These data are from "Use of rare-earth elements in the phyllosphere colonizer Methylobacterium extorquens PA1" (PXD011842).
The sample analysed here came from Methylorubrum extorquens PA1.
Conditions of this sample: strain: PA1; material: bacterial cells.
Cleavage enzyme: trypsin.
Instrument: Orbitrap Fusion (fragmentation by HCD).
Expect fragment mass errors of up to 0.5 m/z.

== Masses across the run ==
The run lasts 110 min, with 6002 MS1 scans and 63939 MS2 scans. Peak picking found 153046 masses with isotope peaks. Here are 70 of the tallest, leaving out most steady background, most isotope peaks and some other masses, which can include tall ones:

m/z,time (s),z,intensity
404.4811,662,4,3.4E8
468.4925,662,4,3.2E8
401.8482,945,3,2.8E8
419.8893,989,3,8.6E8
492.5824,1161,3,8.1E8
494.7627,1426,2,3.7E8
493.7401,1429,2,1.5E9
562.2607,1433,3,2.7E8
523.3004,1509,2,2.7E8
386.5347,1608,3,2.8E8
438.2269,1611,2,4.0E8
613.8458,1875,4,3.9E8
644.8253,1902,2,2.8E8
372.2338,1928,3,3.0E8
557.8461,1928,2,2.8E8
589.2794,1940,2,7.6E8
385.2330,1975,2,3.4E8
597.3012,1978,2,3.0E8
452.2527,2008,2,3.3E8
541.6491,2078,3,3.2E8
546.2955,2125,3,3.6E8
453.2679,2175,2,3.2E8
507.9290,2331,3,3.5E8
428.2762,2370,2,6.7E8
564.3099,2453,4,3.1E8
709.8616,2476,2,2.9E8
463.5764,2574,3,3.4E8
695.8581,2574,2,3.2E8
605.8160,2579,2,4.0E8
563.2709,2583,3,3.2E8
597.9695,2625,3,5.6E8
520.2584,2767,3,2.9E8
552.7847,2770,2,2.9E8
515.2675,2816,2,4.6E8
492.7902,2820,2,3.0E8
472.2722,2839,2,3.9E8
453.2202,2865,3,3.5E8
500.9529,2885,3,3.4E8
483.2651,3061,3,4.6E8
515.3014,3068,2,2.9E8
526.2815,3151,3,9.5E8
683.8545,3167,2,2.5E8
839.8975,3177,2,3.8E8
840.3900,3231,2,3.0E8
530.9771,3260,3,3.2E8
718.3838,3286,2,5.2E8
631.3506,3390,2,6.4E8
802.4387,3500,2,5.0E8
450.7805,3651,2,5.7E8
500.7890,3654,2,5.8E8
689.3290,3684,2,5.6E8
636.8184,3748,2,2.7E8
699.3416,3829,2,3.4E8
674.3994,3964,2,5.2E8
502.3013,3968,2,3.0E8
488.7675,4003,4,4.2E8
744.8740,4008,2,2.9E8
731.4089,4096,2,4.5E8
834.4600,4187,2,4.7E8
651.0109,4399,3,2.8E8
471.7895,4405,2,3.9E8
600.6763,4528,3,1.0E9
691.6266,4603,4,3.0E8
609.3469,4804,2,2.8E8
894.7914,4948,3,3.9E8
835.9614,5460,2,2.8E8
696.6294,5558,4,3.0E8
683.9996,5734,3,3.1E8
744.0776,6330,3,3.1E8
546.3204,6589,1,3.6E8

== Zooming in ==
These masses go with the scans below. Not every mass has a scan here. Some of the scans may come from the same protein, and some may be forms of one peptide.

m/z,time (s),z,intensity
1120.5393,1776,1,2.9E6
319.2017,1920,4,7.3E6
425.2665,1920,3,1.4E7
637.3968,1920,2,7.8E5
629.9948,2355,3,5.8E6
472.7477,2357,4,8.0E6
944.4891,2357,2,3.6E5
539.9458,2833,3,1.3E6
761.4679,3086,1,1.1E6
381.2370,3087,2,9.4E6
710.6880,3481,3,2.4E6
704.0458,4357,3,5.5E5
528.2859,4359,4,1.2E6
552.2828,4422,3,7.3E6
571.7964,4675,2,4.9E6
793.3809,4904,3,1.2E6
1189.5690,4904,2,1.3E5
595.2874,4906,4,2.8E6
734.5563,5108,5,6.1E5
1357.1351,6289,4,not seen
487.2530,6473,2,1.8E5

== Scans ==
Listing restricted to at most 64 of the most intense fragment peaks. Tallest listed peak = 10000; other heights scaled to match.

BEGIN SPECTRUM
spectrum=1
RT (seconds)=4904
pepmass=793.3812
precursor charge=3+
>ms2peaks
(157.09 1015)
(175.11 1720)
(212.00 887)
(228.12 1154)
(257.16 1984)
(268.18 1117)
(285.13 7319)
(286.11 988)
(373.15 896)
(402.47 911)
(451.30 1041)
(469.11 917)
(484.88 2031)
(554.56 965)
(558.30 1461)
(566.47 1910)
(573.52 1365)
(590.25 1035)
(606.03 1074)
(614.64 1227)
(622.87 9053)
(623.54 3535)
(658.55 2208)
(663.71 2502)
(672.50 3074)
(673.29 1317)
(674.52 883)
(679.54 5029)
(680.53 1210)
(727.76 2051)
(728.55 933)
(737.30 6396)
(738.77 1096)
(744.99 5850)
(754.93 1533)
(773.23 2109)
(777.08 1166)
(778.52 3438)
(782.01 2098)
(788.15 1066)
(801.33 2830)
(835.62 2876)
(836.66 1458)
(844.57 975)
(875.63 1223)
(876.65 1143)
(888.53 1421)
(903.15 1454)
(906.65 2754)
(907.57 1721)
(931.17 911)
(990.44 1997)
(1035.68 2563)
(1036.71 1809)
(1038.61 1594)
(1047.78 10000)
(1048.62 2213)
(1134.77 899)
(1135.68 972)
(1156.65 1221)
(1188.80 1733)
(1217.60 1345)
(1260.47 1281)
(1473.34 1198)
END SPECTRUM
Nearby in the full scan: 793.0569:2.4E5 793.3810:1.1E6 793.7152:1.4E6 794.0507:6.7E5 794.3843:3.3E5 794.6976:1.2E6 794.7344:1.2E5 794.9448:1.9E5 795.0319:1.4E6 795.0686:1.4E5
Peptide matches: {"FHDTDRLTEEVEAGVLDFER": 0.99}
Protein: MxaR protein, predicted ATPase (mxaR, A0A2N9AKL9, Methylorubrum extorquens)
Assigned peaks: 285.13 b2+; 451.30 y3+; 566.47 y4+; 622.87 b10++; 663.71 b11-H2O++; 672.50 b11++; 679.54 y5+; 680.53 y5+ isotope; 737.30 b12++; 778.52 y6+; 801.33 b14++; 835.62 y7+; 836.66 y7+ isotope; 906.65 y8+; 907.57 y8+ isotope; 990.44 y17++; 1035.68 y9+; 1036.71 y9+ isotope; 1047.78 y18++; 1134.77 y10+

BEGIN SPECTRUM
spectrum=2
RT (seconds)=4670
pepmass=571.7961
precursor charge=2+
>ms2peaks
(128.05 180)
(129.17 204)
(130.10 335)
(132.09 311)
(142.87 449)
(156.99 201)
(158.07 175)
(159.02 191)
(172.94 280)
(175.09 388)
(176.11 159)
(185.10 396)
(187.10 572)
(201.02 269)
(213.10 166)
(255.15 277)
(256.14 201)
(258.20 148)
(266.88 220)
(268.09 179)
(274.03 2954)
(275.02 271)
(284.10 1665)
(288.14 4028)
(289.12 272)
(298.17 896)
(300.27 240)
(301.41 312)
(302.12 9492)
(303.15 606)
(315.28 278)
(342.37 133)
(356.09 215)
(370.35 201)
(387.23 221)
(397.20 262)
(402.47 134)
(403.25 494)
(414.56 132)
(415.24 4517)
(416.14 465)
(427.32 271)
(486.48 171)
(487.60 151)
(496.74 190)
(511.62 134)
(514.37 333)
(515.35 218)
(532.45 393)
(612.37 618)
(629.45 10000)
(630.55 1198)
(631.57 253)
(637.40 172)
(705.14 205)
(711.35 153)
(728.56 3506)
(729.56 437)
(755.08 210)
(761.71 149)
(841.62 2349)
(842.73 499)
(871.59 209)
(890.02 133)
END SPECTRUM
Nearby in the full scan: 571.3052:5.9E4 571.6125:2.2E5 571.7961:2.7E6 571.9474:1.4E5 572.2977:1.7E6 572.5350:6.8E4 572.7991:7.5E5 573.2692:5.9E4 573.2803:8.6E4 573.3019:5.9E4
Peptide matches: {"DWLVPEDIR": 0.99}
Protein: MxaR protein, predicted ATPase (mxaR, A0A2N9AKL9, Methylorubrum extorquens)
Assigned peaks: 175.09 y1+; 266.88 y4++; 274.03 a2+; 284.10 b2-H2O+; 288.14 y2+; 302.12 b2+; 315.28 y5++; 387.23 a3+; 397.20 b3-H2O+; 403.25 y3+; 415.24 b3+; 416.14 b3+ isotope; 532.45 y4+; 612.37 y5-NH3+; 629.45 y5+; 630.55 y5+ isotope; 728.56 y6+; 729.56 y6+ isotope; 841.62 y7+; 842.73 y7+ isotope

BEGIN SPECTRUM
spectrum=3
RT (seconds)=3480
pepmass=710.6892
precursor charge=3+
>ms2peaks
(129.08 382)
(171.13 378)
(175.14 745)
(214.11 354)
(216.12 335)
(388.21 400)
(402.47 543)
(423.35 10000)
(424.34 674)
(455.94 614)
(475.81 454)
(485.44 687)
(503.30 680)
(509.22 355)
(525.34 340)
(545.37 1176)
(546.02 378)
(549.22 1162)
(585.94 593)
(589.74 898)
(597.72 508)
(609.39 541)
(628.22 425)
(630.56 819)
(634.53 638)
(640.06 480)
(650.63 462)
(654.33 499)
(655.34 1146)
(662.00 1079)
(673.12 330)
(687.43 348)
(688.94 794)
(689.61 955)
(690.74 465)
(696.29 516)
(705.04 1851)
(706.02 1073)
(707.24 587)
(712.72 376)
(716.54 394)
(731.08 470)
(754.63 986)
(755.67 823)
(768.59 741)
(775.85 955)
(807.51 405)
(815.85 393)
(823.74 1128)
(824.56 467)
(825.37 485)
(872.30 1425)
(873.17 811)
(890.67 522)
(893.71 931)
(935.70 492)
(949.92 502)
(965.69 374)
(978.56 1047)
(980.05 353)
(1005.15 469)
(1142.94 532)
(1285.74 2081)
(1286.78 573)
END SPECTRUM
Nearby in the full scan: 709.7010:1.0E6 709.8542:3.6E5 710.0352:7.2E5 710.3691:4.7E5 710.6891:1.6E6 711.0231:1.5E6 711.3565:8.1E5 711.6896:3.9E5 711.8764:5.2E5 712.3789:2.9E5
Peptide matches: {"NTLRPGDAMLTDWRDAAAR": 0.99}
Protein: MxaR protein, predicted ATPase (mxaR, A0A2N9AKL9, Methylorubrum extorquens)
Assigned peaks: 175.14 y1+; 216.12 b2+; 388.21 y4+; 423.35 y7++; 503.30 y5+; 585.94 b11++; 688.94 y12++; 705.04 precursor-H2O+++; 754.63 b7+; 807.51 b8-H2O+; 823.74 y15++; 872.30 b15++; 978.56 b18++; 1285.74 b12+; 1286.78 b12+ isotope

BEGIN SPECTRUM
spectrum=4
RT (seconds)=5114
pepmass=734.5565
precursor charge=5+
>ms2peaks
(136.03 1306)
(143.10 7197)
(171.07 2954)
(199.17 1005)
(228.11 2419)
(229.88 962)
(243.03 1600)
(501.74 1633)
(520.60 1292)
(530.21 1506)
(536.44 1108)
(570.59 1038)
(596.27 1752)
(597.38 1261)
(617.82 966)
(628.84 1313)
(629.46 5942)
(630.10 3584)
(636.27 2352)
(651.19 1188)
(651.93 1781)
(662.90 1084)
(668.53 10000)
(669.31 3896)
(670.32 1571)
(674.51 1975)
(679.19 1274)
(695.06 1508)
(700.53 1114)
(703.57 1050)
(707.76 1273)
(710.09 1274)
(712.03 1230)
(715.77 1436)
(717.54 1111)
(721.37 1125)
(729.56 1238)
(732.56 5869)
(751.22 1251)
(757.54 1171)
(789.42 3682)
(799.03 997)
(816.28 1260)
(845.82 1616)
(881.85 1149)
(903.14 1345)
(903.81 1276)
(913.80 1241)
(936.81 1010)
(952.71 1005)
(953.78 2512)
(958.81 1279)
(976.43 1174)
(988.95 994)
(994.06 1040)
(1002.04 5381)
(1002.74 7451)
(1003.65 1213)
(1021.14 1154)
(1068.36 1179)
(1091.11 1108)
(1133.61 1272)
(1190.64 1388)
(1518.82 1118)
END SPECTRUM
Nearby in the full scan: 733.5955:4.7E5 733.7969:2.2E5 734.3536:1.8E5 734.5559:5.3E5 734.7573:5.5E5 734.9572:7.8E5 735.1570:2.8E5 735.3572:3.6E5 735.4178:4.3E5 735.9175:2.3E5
Peptide matches: {"GLGGAYERVEGTVDMMPTDLIYHTYLGEDGRPR": 0.90}
Protein: MxaR protein, predicted ATPase (mxaR, A0A2N9AKL9, Methylorubrum extorquens)
Assigned peaks: 136.03 imm. Y; 143.10 a2+; 171.07 b2+; 228.11 b3+; 630.10 y16-H2O+++ or b7-H2O+; 636.27 y16+++ or b13-H2O++; 668.53 y17+++; 729.56 y6+; 732.56 y12++; 953.78 y16++; 1002.04 y17++; 1190.64 b12+ or y20++

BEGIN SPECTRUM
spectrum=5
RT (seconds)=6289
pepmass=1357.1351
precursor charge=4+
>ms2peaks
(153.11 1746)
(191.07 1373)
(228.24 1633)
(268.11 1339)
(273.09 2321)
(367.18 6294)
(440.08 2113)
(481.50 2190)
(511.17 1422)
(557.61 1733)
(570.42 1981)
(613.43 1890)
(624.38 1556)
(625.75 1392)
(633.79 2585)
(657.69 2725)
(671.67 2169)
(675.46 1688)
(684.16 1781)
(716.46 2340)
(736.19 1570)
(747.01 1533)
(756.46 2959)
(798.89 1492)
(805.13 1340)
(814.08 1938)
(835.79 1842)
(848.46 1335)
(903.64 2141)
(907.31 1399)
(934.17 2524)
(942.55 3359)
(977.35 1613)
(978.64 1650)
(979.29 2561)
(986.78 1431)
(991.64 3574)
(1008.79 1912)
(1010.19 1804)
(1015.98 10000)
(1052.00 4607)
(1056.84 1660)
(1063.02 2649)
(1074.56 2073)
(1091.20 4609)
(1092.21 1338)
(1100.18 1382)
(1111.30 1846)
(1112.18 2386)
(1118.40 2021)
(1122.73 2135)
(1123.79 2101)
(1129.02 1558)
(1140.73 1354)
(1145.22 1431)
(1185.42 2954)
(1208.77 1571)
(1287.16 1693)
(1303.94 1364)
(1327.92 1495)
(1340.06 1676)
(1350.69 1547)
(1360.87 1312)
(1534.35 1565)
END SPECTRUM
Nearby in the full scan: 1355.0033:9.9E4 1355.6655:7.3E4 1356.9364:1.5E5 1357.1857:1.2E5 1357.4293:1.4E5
Peptide matches: unidentified

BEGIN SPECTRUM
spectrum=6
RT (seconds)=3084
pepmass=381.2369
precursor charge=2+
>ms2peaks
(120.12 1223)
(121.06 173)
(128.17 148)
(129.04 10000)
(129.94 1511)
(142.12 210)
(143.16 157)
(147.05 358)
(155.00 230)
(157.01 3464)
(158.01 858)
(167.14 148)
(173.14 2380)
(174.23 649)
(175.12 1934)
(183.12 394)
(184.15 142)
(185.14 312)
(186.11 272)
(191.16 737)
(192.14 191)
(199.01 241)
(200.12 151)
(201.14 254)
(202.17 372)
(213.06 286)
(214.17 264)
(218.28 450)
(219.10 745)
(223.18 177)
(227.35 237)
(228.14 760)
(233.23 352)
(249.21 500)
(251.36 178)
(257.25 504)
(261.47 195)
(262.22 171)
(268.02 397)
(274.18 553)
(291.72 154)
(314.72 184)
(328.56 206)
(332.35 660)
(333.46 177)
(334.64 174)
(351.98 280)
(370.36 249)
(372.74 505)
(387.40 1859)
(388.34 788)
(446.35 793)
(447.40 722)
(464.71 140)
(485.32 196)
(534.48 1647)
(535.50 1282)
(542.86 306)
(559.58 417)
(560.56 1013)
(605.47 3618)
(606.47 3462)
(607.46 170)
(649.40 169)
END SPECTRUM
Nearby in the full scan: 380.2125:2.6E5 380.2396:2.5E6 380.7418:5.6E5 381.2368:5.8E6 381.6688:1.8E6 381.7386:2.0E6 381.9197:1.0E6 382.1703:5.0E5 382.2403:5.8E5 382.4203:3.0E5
Peptide matches: {"GVAFLVR": 0.95}
Protein: MxaR protein, predicted ATPase (mxaR, A0A2N9AKL9, Methylorubrum extorquens)
Assigned peaks: 120.12 imm. F; 129.04 a2+; 157.01 b2+; 175.12 y1+; 228.14 b3+; 257.25 y2-NH3+; 274.18 y2+; 387.40 y3+; 534.48 y4+; 605.47 y5+

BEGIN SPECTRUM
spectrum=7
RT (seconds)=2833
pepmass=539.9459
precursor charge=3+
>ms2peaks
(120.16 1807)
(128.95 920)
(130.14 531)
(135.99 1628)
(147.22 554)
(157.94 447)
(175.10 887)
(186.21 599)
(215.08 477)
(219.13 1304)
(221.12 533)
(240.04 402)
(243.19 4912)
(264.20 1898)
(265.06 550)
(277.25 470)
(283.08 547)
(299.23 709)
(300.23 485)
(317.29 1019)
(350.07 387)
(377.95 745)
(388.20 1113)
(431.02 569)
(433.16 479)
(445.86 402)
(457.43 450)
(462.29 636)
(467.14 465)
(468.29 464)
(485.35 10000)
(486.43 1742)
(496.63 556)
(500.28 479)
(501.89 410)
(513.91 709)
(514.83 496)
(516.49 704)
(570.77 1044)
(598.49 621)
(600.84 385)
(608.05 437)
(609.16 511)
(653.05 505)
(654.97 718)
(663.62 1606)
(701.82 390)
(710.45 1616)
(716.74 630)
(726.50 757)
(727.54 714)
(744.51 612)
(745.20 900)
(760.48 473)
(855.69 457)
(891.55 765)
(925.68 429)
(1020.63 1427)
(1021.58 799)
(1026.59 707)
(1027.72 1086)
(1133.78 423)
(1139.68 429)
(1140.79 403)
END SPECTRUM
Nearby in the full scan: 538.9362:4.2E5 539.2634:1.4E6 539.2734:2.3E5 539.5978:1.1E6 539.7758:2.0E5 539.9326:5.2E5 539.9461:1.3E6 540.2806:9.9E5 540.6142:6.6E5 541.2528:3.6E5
Peptide matches: {"VEREETFELPAAAR": 0.99}
Protein: MxaR protein, predicted ATPase (mxaR, A0A2N9AKL9, Methylorubrum extorquens)
Assigned peaks: 120.16 imm. F; 175.10 y1+; 243.19 y5++; 299.23 y3-H2O+; 317.29 y3+; 388.20 y4+; 485.35 y5+; 486.43 y5+ isotope; 598.49 y6+; 710.45 y7-NH3+; 726.50 b6-H2O+; 744.51 b6+; 891.55 b7+; 1020.63 b8+; 1021.58 b8+ isotope; 1133.78 b9+

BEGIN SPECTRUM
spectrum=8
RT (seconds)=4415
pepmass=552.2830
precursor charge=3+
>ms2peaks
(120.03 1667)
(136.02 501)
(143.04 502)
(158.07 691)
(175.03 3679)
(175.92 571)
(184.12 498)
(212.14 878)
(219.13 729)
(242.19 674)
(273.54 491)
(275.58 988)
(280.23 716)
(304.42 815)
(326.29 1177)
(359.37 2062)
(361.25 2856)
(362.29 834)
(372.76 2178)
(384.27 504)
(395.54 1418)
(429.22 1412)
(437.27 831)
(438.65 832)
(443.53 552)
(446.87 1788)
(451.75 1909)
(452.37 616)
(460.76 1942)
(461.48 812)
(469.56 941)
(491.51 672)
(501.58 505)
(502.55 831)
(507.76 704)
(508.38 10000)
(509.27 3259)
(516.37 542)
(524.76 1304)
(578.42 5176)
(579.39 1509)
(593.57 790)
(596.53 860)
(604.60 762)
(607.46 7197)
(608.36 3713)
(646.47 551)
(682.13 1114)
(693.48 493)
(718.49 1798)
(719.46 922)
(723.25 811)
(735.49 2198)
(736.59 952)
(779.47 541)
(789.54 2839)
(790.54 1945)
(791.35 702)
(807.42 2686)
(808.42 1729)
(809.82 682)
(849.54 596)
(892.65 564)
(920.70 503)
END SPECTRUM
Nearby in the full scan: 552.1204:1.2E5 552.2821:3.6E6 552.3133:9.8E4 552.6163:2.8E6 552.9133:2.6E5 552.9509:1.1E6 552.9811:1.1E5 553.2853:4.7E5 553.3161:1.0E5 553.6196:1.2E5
Peptide matches: {"EYRFPNLQVFADR": 0.99}
Protein: MxaR protein, predicted ATPase (mxaR, A0A2N9AKL9, Methylorubrum extorquens)
Assigned peaks: 120.03 imm. F; 136.02 imm. Y; 158.07 y1-NH3+; 175.03 y1+; 304.42 y5++; 359.37 y6-H2O++; 361.25 y3+; 362.29 y3+ isotope; 460.76 b7++; 508.38 y4+; 509.27 y4+ isotope; 524.76 b8++; 578.42 b4-H2O+; 579.39 b4-H2O+ isotope; 607.46 y5+; 608.36 y5+ isotope; 682.13 y11++; 693.48 b5+; 735.49 y6+; 736.59 y6+ isotope; 807.42 b6+; 808.42 b6+ isotope

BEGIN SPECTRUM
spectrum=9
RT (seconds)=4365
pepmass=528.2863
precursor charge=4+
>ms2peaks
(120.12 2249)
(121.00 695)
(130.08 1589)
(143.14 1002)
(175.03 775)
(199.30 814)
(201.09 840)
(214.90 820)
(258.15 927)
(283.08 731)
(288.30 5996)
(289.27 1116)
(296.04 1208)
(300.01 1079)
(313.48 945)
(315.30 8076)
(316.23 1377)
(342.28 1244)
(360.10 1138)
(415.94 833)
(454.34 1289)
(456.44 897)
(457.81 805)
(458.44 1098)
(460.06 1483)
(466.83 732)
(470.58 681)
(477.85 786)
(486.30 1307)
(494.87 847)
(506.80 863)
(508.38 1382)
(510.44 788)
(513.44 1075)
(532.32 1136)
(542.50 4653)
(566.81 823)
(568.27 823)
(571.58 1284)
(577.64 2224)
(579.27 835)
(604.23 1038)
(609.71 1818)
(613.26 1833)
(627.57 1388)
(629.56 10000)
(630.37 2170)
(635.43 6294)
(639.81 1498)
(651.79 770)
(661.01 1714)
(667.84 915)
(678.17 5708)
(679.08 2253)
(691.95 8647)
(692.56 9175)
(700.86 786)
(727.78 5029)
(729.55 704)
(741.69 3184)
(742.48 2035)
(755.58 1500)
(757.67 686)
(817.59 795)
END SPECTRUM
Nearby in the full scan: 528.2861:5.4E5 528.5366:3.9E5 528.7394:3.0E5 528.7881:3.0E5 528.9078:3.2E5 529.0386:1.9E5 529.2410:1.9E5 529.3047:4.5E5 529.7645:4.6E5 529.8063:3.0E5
Compared with scan 2, this peptide measures about 967.54 Da heavier. The peaks in common include scan 2's y2+, y4+, y5+ and y5++.
Peptide matches: {"VRAWLEGRDWLVPEDIR": 0.99}
Protein: MxaR protein, predicted ATPase (mxaR, A0A2N9AKL9, Methylorubrum extorquens)
Assigned peaks: 288.30 y2+; 315.30 y5++; 513.44 b4+; 532.32 y4+; 542.50 b9++; 629.56 y5+; 630.37 y5+ isotope; 635.43 b10++; 691.95 b11++; 741.69 b12++; 755.58 b6+

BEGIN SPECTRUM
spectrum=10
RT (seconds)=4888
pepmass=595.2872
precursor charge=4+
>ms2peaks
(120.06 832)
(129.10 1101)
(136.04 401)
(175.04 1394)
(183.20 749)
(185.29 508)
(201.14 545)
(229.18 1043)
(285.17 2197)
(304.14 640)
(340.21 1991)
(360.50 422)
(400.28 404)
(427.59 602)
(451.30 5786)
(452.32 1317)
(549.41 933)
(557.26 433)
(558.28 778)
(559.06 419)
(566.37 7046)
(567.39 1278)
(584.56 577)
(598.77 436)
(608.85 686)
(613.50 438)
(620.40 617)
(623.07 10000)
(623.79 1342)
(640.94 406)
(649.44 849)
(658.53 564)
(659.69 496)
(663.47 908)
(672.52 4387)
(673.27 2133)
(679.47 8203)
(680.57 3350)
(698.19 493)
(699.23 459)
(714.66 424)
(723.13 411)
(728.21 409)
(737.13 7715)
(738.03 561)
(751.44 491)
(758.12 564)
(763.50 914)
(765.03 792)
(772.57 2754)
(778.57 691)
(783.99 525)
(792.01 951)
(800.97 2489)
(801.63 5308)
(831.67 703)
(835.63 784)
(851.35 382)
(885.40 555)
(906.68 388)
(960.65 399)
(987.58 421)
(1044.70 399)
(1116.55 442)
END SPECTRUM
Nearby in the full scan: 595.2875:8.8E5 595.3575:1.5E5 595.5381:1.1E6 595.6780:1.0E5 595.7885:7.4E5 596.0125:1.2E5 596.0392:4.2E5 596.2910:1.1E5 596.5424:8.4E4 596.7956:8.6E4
The same neutral mass as scan 1, in a different charge state and at about the same time. Shared peaks include that scan's b12++, b14++, y3+, y4+, y5+, y6+, y7+ and y8+.
Peptide matches: {"FHDTDRLTEEVEAGVLDFER": 0.99}
Protein: MxaR protein, predicted ATPase (mxaR, A0A2N9AKL9, Methylorubrum extorquens)
Assigned peaks: 175.04 y1+; 285.17 b2+; 304.14 y2+; 340.21 y5++; 400.28 b3+; 451.30 y3+; 452.32 y3+ isotope; 549.41 b9-H2O++ or y4-NH3+; 566.37 y4+; 567.39 y4+ isotope; 623.07 b10++; 623.79 y11-NH3++ or y11-H2O++; 663.47 b11-H2O++; 672.52 b11++; 679.47 y5+; 680.57 y5+ isotope; 737.13 b12++; 763.50 b13-H2O++; 772.57 b13++; 778.57 y6+; 792.01 b14-H2O++; 800.97 b14++; 835.63 y7+; 885.40 b7+; 906.68 y8+

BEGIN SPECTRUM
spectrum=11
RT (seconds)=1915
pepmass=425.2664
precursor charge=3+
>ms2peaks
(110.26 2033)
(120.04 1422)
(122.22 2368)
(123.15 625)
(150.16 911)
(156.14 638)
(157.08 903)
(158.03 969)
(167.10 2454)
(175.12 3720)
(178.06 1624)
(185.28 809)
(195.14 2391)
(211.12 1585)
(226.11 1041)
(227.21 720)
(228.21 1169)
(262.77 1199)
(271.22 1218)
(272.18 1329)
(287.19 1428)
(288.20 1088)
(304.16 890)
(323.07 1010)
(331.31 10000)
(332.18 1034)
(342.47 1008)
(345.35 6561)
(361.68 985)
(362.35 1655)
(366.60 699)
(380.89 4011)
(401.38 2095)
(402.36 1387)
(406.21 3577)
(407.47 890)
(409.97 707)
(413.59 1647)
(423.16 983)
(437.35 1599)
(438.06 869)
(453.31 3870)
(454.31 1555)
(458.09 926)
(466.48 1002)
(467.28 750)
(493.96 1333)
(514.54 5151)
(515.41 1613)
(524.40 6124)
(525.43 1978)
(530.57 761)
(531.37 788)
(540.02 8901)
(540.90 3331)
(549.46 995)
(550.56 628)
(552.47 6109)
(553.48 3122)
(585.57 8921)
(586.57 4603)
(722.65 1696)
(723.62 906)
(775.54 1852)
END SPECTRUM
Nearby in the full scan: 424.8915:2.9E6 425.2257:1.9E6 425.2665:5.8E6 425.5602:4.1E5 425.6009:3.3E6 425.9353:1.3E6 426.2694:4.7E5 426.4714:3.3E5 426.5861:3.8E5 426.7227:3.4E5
Peptide matches: {"ARPQVHALLLR": 0.99}
Protein: MxaR protein, predicted ATPase (mxaR, A0A2N9AKL9, Methylorubrum extorquens)
Assigned peaks: 110.26 imm. H; 175.12 y1+; 228.21 b2+; 345.35 b6++; 380.89 b7++; 401.38 y3+; 437.35 b8++; 453.31 b4+; 454.31 b4+ isotope; 493.96 b9++; 514.54 y4+; 515.41 y4+ isotope; 552.47 b5+; 585.57 y5+; 586.57 y5+ isotope; 722.65 y6+; 723.62 y6+ isotope

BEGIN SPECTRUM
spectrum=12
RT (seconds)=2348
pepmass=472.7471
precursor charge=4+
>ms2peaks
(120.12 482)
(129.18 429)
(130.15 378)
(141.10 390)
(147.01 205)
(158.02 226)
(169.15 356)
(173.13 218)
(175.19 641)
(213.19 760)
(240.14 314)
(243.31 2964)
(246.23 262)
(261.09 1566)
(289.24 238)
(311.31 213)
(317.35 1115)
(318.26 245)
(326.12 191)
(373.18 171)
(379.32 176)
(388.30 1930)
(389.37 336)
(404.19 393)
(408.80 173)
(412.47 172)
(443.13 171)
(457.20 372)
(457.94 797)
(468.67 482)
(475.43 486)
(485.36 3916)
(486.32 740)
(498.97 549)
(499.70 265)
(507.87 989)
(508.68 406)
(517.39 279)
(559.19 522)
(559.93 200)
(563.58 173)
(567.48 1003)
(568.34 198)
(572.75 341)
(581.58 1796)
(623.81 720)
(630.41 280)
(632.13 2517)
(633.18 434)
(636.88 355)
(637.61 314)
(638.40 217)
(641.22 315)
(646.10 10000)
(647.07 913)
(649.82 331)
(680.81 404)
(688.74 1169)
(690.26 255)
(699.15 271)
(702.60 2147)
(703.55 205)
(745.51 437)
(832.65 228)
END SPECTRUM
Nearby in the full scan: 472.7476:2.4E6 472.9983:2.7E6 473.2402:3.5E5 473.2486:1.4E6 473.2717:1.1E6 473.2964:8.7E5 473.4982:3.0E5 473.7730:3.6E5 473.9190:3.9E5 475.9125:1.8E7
Relative to scan 7, the neutral mass is about 270.14 Da heavier. Recurring here: scan 7's y1+, y3+, y4+ and y5+.
Peptide matches: {"NRVEREETFELPAAAR": 0.99}
Protein: MxaR protein, predicted ATPase (mxaR, A0A2N9AKL9, Methylorubrum extorquens)
Assigned peaks: 120.12 imm. F; 175.19 y1+; 243.31 a2+ or y5++; 246.23 y2+; 317.35 y3+; 388.30 y4+; 389.37 y4+ isotope; 485.36 y5+; 486.32 y5+ isotope; 507.87 b8++; 581.58 b9++; 646.10 b10++; 702.60 b11++

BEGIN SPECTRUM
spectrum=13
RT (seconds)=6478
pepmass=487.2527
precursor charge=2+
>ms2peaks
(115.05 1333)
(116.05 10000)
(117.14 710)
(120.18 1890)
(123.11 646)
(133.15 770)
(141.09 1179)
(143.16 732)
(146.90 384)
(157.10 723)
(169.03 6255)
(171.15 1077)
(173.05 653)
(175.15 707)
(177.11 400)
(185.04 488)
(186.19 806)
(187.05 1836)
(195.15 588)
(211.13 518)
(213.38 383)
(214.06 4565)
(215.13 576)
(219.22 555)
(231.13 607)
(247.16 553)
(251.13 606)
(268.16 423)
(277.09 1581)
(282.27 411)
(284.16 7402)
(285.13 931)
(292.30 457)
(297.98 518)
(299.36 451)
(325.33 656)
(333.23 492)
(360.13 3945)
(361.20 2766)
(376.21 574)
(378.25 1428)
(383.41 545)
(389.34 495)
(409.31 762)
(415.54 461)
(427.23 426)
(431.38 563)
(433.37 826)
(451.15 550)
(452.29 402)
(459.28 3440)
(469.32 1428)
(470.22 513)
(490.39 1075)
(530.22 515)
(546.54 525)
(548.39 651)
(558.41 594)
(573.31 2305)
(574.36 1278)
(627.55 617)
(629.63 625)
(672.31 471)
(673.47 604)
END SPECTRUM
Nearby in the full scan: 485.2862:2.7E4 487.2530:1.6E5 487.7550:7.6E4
Peptide matches: {"[+43.0058]-AVFETVPAP": 0.90}
Protein: MxaR protein, predicted ATPase (mxaR, A0A2N9AKL9, Methylorubrum extorquens)
Assigned peaks: 115.05 b1+; 116.05 y1+; 120.18 imm. F; 169.03 y2-H2O+; 186.19 a2+; 187.05 y2+; 214.06 b2+; 284.16 y3+; 333.23 a3+; 361.20 b3+; 573.31 b5-H2O+; 672.31 b6-H2O+

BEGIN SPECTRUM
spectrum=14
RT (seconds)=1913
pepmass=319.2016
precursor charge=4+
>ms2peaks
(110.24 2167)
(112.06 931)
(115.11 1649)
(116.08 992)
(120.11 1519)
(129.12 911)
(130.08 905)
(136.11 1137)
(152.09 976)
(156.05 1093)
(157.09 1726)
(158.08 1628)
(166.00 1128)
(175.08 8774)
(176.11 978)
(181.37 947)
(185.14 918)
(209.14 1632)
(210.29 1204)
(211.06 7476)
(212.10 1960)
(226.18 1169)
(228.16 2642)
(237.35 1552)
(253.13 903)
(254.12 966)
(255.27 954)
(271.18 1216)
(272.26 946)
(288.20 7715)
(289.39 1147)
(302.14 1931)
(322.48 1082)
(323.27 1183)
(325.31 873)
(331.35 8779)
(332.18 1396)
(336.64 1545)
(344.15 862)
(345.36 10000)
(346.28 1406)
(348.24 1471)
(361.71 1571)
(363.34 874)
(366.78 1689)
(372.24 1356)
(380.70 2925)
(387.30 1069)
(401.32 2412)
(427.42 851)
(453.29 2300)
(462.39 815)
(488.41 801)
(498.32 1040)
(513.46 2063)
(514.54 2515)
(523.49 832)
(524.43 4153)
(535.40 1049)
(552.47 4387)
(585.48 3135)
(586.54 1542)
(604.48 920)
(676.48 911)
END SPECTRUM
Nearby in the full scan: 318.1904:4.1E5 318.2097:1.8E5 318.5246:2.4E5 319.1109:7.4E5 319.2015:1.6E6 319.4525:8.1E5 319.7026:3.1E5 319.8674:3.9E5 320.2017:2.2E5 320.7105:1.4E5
The same neutral mass as scan 11, at another charge and at about the same time. The peaks in common include that scan's b2+, b4+, b5+, b6++, b7++, y1+, y3+ and y5+.
Peptide matches: {"ARPQVHALLLR": 0.99}
Protein: MxaR protein, predicted ATPase (mxaR, A0A2N9AKL9, Methylorubrum extorquens)
Assigned peaks: 110.24 imm. H; 157.09 y1-H2O+; 175.08 y1+; 228.16 b2+; 271.18 y2-NH3+; 288.20 y2+; 325.31 b3+; 345.36 b6++; 380.70 b7++; 401.32 y3+; 453.29 b4+; 552.47 b5+; 585.48 y5+; 586.54 y5+ isotope

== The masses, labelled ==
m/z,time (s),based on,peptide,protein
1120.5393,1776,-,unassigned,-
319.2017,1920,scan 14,ARPQVHALLLR,mxaR
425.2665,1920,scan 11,ARPQVHALLLR,mxaR
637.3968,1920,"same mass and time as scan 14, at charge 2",ARPQVHALLLR,mxaR
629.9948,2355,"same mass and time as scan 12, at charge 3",NRVEREETFELPAAAR,mxaR
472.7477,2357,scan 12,NRVEREETFELPAAAR,mxaR
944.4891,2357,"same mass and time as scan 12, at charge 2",NRVEREETFELPAAAR,mxaR
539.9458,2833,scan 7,VEREETFELPAAAR,mxaR
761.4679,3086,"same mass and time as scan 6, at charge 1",GVAFLVR,mxaR
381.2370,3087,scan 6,GVAFLVR,mxaR
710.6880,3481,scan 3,NTLRPGDAMLTDWRDAAAR,mxaR
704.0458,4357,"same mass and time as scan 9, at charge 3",VRAWLEGRDWLVPEDIR,mxaR
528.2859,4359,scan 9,VRAWLEGRDWLVPEDIR,mxaR
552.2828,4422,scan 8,EYRFPNLQVFADR,mxaR
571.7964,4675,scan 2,DWLVPEDIR,mxaR
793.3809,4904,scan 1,FHDTDRLTEEVEAGVLDFER,mxaR
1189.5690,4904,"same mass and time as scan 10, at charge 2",FHDTDRLTEEVEAGVLDFER,mxaR
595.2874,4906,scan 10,FHDTDRLTEEVEAGVLDFER,mxaR
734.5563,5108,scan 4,GLGGAYERVEGTVDMMPTDLIYHTYLGEDGRPR,mxaR
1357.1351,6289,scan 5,unassigned,-
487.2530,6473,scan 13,[+43.0058]-AVFETVPAP,mxaR

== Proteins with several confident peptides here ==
- Scans 1, 2, 3, 4, 6, 7, 8, 9, 10, 11, 12, 13 and 14: 11 peptides of MxaR protein, predicted ATPase (mxaR, A0A2N9AKL9, Methylorubrum extorquens). These scans cover residues 2-20, 69-101, 125-135, 148-176, 203-222, 278-284, 288-304 and 335-343 of its 343 residues.